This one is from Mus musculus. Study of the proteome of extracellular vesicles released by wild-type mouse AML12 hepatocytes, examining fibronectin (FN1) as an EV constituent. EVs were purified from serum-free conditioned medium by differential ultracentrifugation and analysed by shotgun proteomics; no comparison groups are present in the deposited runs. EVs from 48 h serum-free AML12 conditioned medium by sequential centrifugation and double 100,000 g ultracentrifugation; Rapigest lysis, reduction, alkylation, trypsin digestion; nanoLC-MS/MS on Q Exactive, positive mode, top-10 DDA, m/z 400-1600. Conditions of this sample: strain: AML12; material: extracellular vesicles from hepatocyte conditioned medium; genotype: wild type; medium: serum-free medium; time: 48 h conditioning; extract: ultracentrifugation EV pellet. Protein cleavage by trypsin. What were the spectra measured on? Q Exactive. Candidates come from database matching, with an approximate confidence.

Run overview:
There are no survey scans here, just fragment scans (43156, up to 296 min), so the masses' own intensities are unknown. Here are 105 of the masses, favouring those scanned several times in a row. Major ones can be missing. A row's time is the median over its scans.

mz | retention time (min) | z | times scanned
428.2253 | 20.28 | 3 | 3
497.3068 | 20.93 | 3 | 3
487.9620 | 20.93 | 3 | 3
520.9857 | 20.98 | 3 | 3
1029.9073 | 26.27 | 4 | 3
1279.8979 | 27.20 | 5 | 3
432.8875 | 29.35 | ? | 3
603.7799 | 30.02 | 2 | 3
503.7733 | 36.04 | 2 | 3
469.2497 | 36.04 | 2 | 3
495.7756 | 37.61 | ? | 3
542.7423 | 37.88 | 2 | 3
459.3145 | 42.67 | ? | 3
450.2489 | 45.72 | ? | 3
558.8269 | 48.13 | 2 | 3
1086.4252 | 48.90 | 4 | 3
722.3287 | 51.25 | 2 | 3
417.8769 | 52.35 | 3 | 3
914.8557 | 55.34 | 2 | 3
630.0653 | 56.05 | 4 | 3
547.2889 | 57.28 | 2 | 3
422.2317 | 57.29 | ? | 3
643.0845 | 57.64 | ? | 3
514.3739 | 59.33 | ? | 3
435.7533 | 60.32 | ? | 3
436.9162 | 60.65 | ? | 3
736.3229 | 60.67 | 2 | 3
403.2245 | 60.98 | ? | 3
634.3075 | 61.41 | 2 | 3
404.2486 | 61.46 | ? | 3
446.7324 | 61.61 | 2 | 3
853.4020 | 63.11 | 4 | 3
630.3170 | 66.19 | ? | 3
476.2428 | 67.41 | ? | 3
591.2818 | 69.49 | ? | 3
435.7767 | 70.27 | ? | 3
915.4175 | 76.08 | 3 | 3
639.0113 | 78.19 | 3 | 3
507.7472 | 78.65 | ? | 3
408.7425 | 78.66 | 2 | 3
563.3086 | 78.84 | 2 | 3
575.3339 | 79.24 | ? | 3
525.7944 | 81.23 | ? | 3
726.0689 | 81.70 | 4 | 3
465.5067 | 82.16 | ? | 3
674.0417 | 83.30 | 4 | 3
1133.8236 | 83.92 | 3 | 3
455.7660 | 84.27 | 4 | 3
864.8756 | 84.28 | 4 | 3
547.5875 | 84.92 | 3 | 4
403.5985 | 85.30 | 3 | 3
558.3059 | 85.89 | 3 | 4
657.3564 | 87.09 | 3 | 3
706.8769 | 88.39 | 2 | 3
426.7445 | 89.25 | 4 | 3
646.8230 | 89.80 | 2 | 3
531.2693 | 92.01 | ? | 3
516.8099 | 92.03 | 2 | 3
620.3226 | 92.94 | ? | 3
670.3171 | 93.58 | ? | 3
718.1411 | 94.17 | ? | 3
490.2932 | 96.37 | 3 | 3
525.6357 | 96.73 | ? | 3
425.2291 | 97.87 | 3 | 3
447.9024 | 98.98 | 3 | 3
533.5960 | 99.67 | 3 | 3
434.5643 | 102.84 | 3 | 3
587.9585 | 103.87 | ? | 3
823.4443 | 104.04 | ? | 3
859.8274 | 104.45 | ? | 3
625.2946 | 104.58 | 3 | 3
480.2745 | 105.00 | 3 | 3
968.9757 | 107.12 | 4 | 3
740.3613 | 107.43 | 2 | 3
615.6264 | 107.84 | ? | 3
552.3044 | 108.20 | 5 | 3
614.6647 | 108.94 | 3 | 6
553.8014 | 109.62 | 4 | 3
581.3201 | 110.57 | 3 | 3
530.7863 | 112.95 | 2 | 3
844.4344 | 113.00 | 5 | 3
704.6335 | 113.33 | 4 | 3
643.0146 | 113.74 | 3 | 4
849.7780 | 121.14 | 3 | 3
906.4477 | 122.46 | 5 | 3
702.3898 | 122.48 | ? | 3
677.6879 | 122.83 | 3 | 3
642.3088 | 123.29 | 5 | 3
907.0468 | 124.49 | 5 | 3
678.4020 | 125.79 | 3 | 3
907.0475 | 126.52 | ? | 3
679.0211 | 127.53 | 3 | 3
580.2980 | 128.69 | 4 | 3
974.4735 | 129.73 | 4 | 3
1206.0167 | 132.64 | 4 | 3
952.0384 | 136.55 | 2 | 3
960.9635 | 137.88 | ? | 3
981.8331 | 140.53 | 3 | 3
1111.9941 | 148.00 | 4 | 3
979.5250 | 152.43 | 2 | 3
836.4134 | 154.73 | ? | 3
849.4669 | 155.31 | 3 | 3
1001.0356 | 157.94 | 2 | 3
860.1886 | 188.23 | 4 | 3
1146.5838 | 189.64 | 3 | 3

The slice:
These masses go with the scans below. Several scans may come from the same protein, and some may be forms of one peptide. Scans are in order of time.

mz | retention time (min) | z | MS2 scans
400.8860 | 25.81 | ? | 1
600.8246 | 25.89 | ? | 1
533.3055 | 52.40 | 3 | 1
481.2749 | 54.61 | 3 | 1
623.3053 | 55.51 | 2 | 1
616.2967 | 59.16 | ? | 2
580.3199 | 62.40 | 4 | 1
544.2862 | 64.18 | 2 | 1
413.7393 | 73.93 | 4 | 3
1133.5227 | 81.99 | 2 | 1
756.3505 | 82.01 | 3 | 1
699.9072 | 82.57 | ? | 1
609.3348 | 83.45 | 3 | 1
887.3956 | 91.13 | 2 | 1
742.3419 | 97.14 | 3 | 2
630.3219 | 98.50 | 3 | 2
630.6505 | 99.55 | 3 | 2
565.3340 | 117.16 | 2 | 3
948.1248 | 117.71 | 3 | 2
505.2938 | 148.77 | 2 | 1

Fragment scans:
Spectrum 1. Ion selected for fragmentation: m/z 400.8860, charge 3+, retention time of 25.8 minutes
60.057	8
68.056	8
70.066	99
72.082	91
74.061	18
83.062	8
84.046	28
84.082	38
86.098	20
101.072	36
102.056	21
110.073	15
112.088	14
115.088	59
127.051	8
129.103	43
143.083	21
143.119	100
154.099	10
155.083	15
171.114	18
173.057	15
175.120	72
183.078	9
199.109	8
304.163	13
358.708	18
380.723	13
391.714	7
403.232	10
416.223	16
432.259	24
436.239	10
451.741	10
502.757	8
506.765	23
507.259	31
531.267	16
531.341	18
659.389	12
Candidate: AVQADGQVKER, probability 99%
Source protein: Programmed cell death 6-interacting protein (Pdcd6ip, Q9WU78)
Fragment annotation: 143.119 (a2), 72.082 (V immonium), 175.120 (y1), 84.082 (K-NH3 immonium), 101.072 (Q immonium), 507.259 (y9-NH3 2+), 84.046 (E-H2O immonium), 432.259 (y3), 506.765 (y9-H2O 2+), 102.056 (E immonium), 358.708 (y6 2+), 171.114 (b2), 416.223 (y7 2+), 173.057 (internal DG), 112.088 (R-NH3 immonium), 304.163 (y2), 659.389 (y5), 451.741 (y8 2+)

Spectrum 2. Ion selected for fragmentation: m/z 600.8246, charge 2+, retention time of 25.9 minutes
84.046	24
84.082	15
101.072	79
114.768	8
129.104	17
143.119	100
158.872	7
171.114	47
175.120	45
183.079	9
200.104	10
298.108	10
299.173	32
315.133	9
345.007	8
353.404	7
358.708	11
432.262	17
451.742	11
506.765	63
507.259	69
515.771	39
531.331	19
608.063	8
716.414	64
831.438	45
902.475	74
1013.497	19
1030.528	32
The same neutral mass as scan 1, in a different charge state and at about the same time. The peaks in common include that scan's b2, y1, y3, y6 2+ and y8 2+.
Candidate: AVQADGQVKER, probability 99%
Source protein: Programmed cell death 6-interacting protein (Pdcd6ip, Q9WU78)
Fragment annotation: 143.119 (a2), 101.072 (Q immonium), 902.475 (y8), 507.259 (y9-NH3 2+), 716.414 (y6), 506.765 (y9-H2O 2+), 171.114 (b2), 831.438 (y7), 175.120 (y1), 515.771 (y9 2+), 1030.528 (y9), 299.173 (b3), 84.046 (E-H2O immonium), 531.331 (y4), 1013.497 (y9-NH3), 432.262 (y3), 84.082 (K-NH3 immonium), 451.742 (y8 2+), 358.708 (y6 2+), 200.104 (internal QA), 315.133 (internal QAD)

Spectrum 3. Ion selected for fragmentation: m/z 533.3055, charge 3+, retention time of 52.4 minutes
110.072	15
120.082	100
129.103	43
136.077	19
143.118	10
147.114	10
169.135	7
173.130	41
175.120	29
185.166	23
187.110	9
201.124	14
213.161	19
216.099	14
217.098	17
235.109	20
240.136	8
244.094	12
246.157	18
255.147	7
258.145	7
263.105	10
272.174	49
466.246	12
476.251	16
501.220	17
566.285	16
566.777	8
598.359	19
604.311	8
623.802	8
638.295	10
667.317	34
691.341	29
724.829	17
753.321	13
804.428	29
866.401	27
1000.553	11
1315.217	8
Candidate: VLEKQPVLSQTEAR, probability 99%
Source protein: Proteasome subunit beta type-4 (Psmb4, P99026)
Fragment annotation: 175.120 (y1), 804.428 (y7), 691.341 (y6), 185.166 (a2), 598.359 (b5), 213.161 (b2), 246.157 (y2), 476.251 (y4), 1000.553 (y9), 604.311 (y5)

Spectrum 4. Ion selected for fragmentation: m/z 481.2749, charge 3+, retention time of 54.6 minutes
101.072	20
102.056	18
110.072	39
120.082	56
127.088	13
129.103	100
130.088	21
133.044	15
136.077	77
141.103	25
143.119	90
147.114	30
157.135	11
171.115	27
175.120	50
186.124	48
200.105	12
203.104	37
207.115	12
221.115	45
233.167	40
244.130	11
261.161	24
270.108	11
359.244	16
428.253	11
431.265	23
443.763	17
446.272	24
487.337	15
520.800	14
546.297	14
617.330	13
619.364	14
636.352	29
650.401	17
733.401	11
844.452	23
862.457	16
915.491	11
Candidate: AVLDKAVQADGQVK, probability 99%
Source protein: Programmed cell death 6-interacting protein (Pdcd6ip, Q9WU78)
Fragment annotation: 129.103 (y1-H2O), 143.119 (a2), 147.114 (y1), 636.352 (y12 2+), 171.115 (b2), 431.265 (y4), 844.452 (y8), 130.088 (y1-NH3), 101.072 (Q immonium), 546.297 (y5), 617.330 (y6), 428.253 (internal LDKA), 915.491 (y9)

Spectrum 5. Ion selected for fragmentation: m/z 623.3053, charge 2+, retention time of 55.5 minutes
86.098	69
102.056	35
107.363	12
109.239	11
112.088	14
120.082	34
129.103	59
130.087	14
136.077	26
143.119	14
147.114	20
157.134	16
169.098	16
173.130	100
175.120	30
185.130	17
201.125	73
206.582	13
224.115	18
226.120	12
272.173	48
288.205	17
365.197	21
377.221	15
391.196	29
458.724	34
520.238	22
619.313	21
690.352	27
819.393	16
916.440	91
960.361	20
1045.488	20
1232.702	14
Candidate: SIEPEAVESRE, probability 99%
Source protein: a variant or close relative of MLV-related proviral Env polyprotein (P10404)
Fragment annotation: 173.130 (a2), 916.440 (y8), 201.125 (b2), 86.098 (L/I immonium), 102.056 (E immonium), 458.724 (y8 2+), 391.196 (y3), 690.352 (y6), 520.238 (y4), 619.313 (y5), 1045.488 (y9), 819.393 (y7), 112.088 (R-NH3 immonium)

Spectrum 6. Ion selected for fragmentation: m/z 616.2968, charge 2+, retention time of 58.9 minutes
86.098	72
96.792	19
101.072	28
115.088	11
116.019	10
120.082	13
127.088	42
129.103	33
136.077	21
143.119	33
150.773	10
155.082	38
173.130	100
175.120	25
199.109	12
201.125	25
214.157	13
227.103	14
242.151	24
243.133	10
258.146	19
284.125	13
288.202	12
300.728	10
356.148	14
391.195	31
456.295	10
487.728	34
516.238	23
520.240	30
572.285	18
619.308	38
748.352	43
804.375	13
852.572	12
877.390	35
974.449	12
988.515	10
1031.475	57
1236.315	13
Candidate: SIGPEEVESRE, probability 99%
Source protein: a variant or close relative of MLV-related proviral Env polyprotein (P10404)
Fragment annotation: 173.130 (a2), 86.098 (L/I immonium), 1031.475 (y9), 748.352 (y6), 127.088 (internal GP-CO), 155.082 (internal GP), 619.308 (y5), 877.390 (y7), 487.728 (y8 2+), 391.195 (y3), 520.240 (y4), 201.125 (b2), 516.238 (y9 2+), 258.146 (b3), 227.103 (internal PE), 356.148 (internal PEE), 284.125 (internal GPE), 974.449 (y8), 199.109 (internal PE-CO)

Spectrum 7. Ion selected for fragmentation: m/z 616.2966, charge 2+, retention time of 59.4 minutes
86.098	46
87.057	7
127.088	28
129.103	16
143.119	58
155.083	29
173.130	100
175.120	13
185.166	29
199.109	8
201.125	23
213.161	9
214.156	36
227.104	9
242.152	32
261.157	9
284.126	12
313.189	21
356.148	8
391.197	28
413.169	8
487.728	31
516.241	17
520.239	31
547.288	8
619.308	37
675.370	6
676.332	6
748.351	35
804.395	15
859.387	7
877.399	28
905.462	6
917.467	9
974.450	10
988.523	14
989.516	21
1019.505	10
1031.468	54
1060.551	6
Same precursor as scan 6. Recurring here: scan 6's y4, y5, y6, y7, y8, y8 2+, y9 and y9 2+.
Candidate: SIGPEEVESRE, probability 99%
Source protein: a variant or close relative of MLV-related proviral Env polyprotein (P10404)
Fragment annotation: 173.130 (a2), 1031.468 (y9), 86.098 (L/I immonium), 619.308 (y5), 748.351 (y6), 487.728 (y8 2+), 520.239 (y4), 155.083 (internal GP), 877.399 (y7), 127.088 (internal GP-CO), 391.197 (y3), 201.125 (b2), 516.241 (y9 2+), 284.126 (internal GPE), 974.450 (y8), 227.104 (internal PE), 413.169 (internal GPEE), 199.109 (internal PE-CO), 356.148 (internal PEE), 859.387 (y7-H2O)

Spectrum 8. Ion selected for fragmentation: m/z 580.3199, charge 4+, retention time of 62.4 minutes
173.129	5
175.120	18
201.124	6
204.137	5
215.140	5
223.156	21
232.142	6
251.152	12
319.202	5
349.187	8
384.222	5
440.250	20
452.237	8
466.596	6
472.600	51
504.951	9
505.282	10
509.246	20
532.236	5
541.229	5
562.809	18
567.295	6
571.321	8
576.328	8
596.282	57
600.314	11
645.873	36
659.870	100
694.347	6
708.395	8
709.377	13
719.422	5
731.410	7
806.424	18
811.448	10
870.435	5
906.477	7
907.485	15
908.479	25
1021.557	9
Candidate: RK(+57.02)EEPPSLRPAPPPISGGGYR, probability 20%; else (+57.02)-RKEEPPSLRPAPPPISGGGYR, probability 10%; else RKE(+57.02)EPPSLRPAPPPISGGGYR, probability 5%; else RKEE(+57.02)PPSLRPAPPPISGGGYR, probability 5%
The doubt is over which residue is modified.
Source protein: Fibrinogen beta chain (Fgb, Q8K0E8), if the peptide is right
Fragment annotation, assuming the first: 659.870 (b11 2+), 596.282 (y6), 472.600 (b12 3+), 509.246 (y5), 440.250 (b11 3+), 175.120 (y1), 806.424 (y8), 600.314 (b4), 811.448 (y16 2+), 505.282 (b13 3+ isotope), 504.951 (b13 3+), 452.237 (y9 2+), 349.187 (b5 2+), 708.395 (b12 2+), 201.124 (internal SL), 173.129 (internal SL-CO), 384.222 (b9 3+)

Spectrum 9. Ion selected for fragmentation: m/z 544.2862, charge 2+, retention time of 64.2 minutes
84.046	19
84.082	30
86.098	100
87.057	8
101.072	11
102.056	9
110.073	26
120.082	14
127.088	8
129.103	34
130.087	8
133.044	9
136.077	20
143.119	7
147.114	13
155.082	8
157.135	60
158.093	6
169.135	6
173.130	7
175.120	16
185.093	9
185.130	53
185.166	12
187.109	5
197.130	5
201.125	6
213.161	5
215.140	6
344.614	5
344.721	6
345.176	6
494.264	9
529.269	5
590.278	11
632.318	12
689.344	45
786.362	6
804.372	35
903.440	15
Candidate: ALVDGPC(+57.02)TRV, probability 85%
Source protein: Large ribosomal subunit protein eL14 (Rpl14, Q9CR57)
Fragment annotation: 86.098 (L/I immonium), 157.135 (a2), 185.130 (b2), 689.344 (y6), 804.372 (y7), 903.440 (y8), 632.318 (y5), 185.166 (internal LV-CO), 133.044 (C(cam) immonium), 155.082 (internal GP), 127.088 (internal GP-CO), 786.362 (y7-H2O), 345.176 (y6 2+), 213.161 (internal LV)

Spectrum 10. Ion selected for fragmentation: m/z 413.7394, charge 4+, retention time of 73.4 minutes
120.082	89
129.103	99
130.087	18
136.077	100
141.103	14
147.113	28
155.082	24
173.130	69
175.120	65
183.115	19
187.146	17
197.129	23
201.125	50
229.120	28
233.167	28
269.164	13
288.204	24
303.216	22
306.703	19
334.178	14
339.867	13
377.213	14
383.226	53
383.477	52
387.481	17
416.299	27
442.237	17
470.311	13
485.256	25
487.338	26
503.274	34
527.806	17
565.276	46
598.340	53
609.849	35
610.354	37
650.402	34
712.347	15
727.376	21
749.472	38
Candidate: no peptide assigned

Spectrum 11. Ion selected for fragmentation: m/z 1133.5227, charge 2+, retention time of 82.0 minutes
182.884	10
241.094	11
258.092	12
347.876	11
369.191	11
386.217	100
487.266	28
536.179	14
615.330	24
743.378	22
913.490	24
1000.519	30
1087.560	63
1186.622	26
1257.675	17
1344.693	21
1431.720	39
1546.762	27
Candidate: NQGPC(+57.02)YDSSAVSSGIQGATPGGR, probability 99%
Source protein: a variant or close relative of MLV-related proviral Env polyprotein (P10404)
Fragment annotation: 386.217 (y4), 1087.560 (y12), 1431.720 (y16), 1000.519 (y11), 487.266 (y5), 1546.762 (y17), 1186.622 (y13), 615.330 (y7), 913.490 (y10), 743.378 (y8), 1344.693 (y15), 1257.675 (y14), 258.092 (internal PC(+57.02)), 369.191 (y4-NH3)

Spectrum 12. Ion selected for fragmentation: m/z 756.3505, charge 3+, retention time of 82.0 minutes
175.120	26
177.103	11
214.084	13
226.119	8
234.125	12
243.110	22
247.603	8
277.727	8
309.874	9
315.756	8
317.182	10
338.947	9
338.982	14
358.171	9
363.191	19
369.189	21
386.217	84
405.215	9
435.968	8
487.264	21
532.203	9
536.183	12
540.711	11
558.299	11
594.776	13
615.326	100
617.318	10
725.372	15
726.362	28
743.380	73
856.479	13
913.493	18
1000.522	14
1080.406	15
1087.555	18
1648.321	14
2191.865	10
Candidate: NQGPC(+57.02)YDSSAVSSGIQGATPGGR via the M+1 peak, probability 99%
Source protein: a variant or close relative of MLV-related proviral Env polyprotein (P10404)
Fragment annotation: 615.326 (y7), 386.217 (y4), 743.380 (y8), 726.362 (y8-NH3), 175.120 (y1), 243.110 (b2), 369.189 (y4-NH3), 487.264 (y5), 363.191 (y8-H2O 2+), 913.493 (y10), 1087.555 (y12), 1080.406 (b10), 725.372 (y8-H2O), 1000.522 (y11), 856.479 (y9), 536.183 (internal PC(+57.02)YD), 558.299 (y6), 358.171 (internal QGAT)

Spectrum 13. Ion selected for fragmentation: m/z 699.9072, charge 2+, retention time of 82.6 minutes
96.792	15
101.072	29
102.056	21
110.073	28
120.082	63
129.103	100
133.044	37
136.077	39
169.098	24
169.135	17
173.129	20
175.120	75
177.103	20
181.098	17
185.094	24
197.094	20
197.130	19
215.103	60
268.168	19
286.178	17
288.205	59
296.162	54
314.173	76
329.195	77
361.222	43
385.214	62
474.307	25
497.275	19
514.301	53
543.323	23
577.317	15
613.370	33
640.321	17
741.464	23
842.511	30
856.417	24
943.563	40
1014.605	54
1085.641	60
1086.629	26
Candidate: (+42.01)-ATVAATTKVPEIR, probability 99%
Source protein: RuvB-like 2 (Ruvbl2, Q9WTM5)
Fragment annotation: 314.173 (b3), 175.120 (y1), 385.214 (b4), 1085.641 (y10), 215.103 (b2), 288.205 (y2), 1014.605 (y9), 296.162 (b3-H2O), 514.301 (y4), 943.563 (y8), 613.370 (y5), 842.511 (y7), 543.323 (y10 2+), 741.464 (y6), 102.056 (E immonium), 197.094 (b2-H2O), 197.130 (internal VP), 497.275 (y4-NH3), 286.178 (a3), 169.135 (internal VP-CO)

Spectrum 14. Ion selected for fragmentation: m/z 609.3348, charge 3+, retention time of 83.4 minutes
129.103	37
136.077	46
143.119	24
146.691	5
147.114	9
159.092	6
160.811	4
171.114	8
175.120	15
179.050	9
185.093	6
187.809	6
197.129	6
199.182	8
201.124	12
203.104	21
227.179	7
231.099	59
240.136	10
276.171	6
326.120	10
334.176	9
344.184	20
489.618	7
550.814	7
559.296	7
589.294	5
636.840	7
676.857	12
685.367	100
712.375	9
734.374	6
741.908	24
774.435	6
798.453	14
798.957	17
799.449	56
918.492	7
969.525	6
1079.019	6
Candidate: TELLPGDRENLAIQTR, probability 90%
Source protein: Insulin-like growth factor-binding protein 7 (Igfbp7, Q61581)
Fragment annotation: 685.367 (y12 2+), 231.099 (b2), 741.908 (y13 2+), 203.104 (a2), 344.184 (b3), 798.957 (y14 2+ isotope), 175.120 (y1), 798.453 (y14 2+), 676.857 (y12-NH3 2+), 199.182 (internal LL-CO), 550.814 (y9 2+), 227.179 (internal LL), 636.840 (y11 2+), 276.171 (y2)

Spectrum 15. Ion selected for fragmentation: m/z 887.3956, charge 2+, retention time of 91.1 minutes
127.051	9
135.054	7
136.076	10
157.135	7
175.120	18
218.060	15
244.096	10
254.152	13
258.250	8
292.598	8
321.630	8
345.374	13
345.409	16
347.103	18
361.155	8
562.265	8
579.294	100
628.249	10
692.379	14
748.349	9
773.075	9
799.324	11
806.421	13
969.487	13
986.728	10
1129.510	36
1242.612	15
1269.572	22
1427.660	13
Candidate: C(+57.02)GEGQLC(+57.02)YNLPGSYR, probability 99%
Source protein: Fibulin-2 (Fbln2, P37889)
Fragment annotation: 579.294 (y5), 1129.510 (y9), 347.103 (b3), 175.120 (y1), 1242.612 (y10), 218.060 (b2), 692.379 (y6), 806.421 (y7), 969.487 (y8), 1427.660 (y12), 628.249 (b6-NH3), 244.096 (internal GEG), 136.076 (Y immonium), 562.265 (y5-NH3)

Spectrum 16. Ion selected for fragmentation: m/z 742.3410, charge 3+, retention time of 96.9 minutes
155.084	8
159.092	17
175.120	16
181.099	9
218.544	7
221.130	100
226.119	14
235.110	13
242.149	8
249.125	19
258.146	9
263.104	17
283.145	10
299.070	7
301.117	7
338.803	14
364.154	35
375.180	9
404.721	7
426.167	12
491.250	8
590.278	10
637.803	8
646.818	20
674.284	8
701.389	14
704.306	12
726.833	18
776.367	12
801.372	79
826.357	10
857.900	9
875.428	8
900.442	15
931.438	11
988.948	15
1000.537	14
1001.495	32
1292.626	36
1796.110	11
Candidate: TFDFYVC(+57.02)PGHTVPTGC(+57.02)GGPR, probability 99%
Source protein: MLV-related proviral Env polyprotein (P10404)
Fragment annotation: 221.130 (a2), 801.372 (y8), 1292.626 (y13), 364.154 (b3), 1001.495 (y10), 646.818 (y13 2+), 249.125 (b2), 726.833 (y14 2+), 263.104 (internal FD), 175.120 (y1), 988.948 (y18 2+), 900.442 (y9), 235.110 (internal FD-CO), 426.167 (internal DFY), 776.367 (y15 2+), 931.438 (y17 2+), 857.900 (y16 2+), 674.284 (b5), 155.084 (internal PG)

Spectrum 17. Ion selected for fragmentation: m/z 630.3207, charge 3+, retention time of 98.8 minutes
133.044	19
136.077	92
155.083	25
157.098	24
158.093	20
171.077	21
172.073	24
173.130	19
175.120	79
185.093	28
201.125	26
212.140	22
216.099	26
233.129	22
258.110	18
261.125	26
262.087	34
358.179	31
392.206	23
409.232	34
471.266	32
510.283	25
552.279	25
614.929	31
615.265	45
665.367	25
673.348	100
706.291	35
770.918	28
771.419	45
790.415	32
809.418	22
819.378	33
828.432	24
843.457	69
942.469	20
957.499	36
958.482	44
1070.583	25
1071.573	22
Candidate: TC(+57.02)SPPYILNGIYTPHR, probability 99%
Source protein: a variant or close relative of Complement factor H (Cfh, P06909)
Fragment annotation: 673.348 (y5), 136.077 (Y immonium), 175.120 (y1), 843.457 (y7), 771.419 (y13 2+ isotope), 957.499 (y8), 706.291 (b6), 409.232 (y3), 262.087 (b2), 819.378 (b7), 471.266 (internal PPYI), 358.179 (internal PPY), 185.093 (internal SP), 770.918 (y13 2+), 261.125 (internal PY), 510.283 (y4), 1070.583 (y9), 157.098 (internal SP-CO), 172.073 (internal NG), 392.206 (y3-NH3), 233.129 (internal PY-CO), 158.093 (y1-NH3), 133.044 (C(cam) immonium)

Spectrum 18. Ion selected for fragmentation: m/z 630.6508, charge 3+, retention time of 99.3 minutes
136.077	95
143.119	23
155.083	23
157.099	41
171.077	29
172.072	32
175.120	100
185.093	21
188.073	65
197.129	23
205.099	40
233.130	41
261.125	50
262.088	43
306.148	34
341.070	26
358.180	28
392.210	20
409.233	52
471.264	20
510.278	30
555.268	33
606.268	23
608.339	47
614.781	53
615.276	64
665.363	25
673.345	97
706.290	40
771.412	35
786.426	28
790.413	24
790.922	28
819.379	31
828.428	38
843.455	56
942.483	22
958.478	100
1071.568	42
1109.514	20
Against scan 17, the neutral mass is about 0.99 Da heavier. Shared peaks include scan 17's b2, b6, b7, y1, y3, y4, y5 and y7. Moved by the same mass, divided by the ion's charge: scan 17's y8 to 958.478, y9 to 1071.568, y13 2+ to 771.412.
Candidate: TC(+57.02)SPPYILN(+0.98)GIYTPHR, probability 99%
Source protein: a variant or close relative of Complement factor H (Cfh, P06909)
Fragment annotation: 175.120 (y1), 958.478 (y8), 673.345 (y5), 136.077 (Y immonium), 843.455 (y7), 409.233 (y3), 261.125 (internal PY), 262.088 (b2), 1071.568 (y9), 233.130 (internal PY-CO), 157.099 (internal SP-CO), 706.290 (b6), 771.412 (y13 2+), 819.379 (b7), 510.278 (y4), 358.180 (internal PPY), 786.426 (y6), 665.363 (y11-H2O 2+), 185.093 (internal SP), 392.210 (y3-NH3), 471.264 (internal PPYI)

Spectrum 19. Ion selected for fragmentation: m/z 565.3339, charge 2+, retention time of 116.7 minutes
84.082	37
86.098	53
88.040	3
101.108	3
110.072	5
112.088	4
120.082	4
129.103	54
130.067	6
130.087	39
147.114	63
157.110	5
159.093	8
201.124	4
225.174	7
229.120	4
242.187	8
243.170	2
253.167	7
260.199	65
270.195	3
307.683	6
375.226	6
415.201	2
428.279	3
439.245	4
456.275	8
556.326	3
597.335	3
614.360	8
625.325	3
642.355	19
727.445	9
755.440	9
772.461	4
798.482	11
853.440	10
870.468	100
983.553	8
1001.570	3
Candidate: RLWWLDLK, probability 99%
Source protein: Hemopexin (Hpx, Q91X72)
Fragment annotation: 870.468 (b6), 260.199 (y2), 147.114 (y1), 129.103 (y1-H2O), 86.098 (L/I immonium), 130.087 (y1-NH3), 84.082 (K-NH3 immonium), 642.355 (b4), 853.440 (b6-NH3), 727.445 (a5), 755.440 (b5), 242.187 (y2-H2O), 159.093 (W immonium), 614.360 (a4), 456.275 (b3), 983.553 (b7), 253.167 (b2-NH3), 375.226 (y3), 439.245 (b3-NH3), 112.088 (R-NH3 immonium), 229.120 (internal LD), 201.124 (internal LD-CO), 625.325 (b4-NH3), 270.195 (b2), 101.108 (K immonium), 428.279 (a3), 88.040 (D immonium), 556.326 (precursor-H2O 2+), 415.201 (internal WLD), 243.170 (y2-NH3)

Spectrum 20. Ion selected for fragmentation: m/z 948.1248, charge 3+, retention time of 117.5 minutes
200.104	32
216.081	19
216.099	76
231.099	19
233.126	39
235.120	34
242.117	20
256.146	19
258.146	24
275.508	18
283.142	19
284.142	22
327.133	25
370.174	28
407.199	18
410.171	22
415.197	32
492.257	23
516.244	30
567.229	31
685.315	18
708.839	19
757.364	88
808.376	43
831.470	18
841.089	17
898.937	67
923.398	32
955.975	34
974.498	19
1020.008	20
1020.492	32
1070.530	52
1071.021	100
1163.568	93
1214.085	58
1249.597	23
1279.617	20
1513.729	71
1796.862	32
Candidate: SGAQATWTEVSWPH(+57.02)EKVDGALC(+57.02)LDK, probability 15%; else SGAQATWTEVSWPHEK(+57.02)VDGALC(+57.02)LDK, probability 10%
The doubt is over which residue is modified.
Source protein: Hemopexin (Hpx, Q91X72), if the peptide is right
Fragment annotation, assuming the first: 1071.021 (y18 2+), 216.099 (b3), 955.975 (y16 2+), 415.197 (b5), 1020.492 (y17 2+), 516.244 (b6), 327.133 (b4-NH3)

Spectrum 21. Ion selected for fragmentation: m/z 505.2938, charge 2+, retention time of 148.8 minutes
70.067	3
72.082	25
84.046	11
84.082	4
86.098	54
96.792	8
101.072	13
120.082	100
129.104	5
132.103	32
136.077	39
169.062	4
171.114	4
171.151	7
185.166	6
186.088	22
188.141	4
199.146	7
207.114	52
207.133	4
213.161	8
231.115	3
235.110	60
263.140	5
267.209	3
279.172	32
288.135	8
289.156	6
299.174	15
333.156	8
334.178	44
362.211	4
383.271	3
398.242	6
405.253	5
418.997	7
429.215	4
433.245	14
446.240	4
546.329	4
Candidate: AYVVLGQFL, probability 99%
Source protein: Barrier-to-autointegration factor (Banf1, O54962)
Fragment annotation: 120.082 (F immonium), 235.110 (b2), 86.098 (L/I immonium), 207.114 (a2), 334.178 (b3), 136.077 (Y immonium), 132.103 (y1), 279.172 (y2), 72.082 (V immonium), 186.088 (internal GQ), 299.174 (internal LGQ), 433.245 (b4), 101.072 (Q immonium), 84.046 (Q-NH3 immonium), 333.156 (internal GQF), 213.161 (internal VL), 199.146 (internal VV), 171.151 (internal VV-CO), 398.242 (internal VLGQ), 185.166 (internal VL-CO), 405.253 (a4), 263.140 (internal YV), 446.240 (y4-H2O), 362.211 (internal YVV), 171.114 (internal LG), 546.329 (b5)

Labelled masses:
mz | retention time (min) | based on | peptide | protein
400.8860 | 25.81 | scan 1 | AVQADGQVKER | Pdcd6ip
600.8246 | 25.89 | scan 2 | AVQADGQVKER | Pdcd6ip
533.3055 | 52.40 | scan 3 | VLEKQPVLSQTEAR | Psmb4
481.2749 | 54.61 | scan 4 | AVLDKAVQADGQVK | Pdcd6ip
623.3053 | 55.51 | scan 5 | SIEPEAVESRE | a variant or close relative of MLV-related proviral Env polyprotein (P10404)
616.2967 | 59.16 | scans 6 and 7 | SIGPEEVESRE | a variant or close relative of MLV-related proviral Env polyprotein (P10404)
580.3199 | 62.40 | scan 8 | RK(+57.02)EEPPSLRPAPPPISGGGYR (only a guess) | Fgb, if the peptide is right
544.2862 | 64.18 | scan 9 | ALVDGPC(+57.02)TRV | Rpl14
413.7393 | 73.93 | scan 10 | no label | -
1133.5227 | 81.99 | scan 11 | NQGPC(+57.02)YDSSAVSSGIQGATPGGR | a variant or close relative of MLV-related proviral Env polyprotein (P10404)
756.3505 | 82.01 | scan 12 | NQGPC(+57.02)YDSSAVSSGIQGATPGGR via the M+1 peak | a variant or close relative of MLV-related proviral Env polyprotein (P10404)
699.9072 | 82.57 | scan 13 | (+42.01)-ATVAATTKVPEIR | Ruvbl2
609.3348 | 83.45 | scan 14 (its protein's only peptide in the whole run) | TELLPGDRENLAIQTR | Igfbp7 (rests on one peptide)
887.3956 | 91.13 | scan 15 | C(+57.02)GEGQLC(+57.02)YNLPGSYR | Fbln2
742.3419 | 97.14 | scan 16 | TFDFYVC(+57.02)PGHTVPTGC(+57.02)GGPR | MLV-related proviral Env polyprotein (P10404)
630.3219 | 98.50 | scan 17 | TC(+57.02)SPPYILNGIYTPHR | a variant or close relative of Cfh
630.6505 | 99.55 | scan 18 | TC(+57.02)SPPYILN(+0.98)GIYTPHR | a variant or close relative of Cfh
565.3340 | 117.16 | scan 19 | RLWWLDLK | Hpx
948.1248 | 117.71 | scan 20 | SGAQATWTEVSWPH(+57.02)EKVDGALC(+57.02)LDK (only a guess) | Hpx, if the peptide is right
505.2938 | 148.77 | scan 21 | AYVVLGQFL | Banf1

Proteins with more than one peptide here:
- Scans 1, 2 and 4: 2 peptides of Programmed cell death 6-interacting protein (Pdcd6ip, Q9WU78). These scans cover residues 497-512 of its 869 residues.
- Scans 5, 6, 7, 11, 12 and 16: 4 peptides of MLV-related proviral Env polyprotein (P10404) or of its close relatives.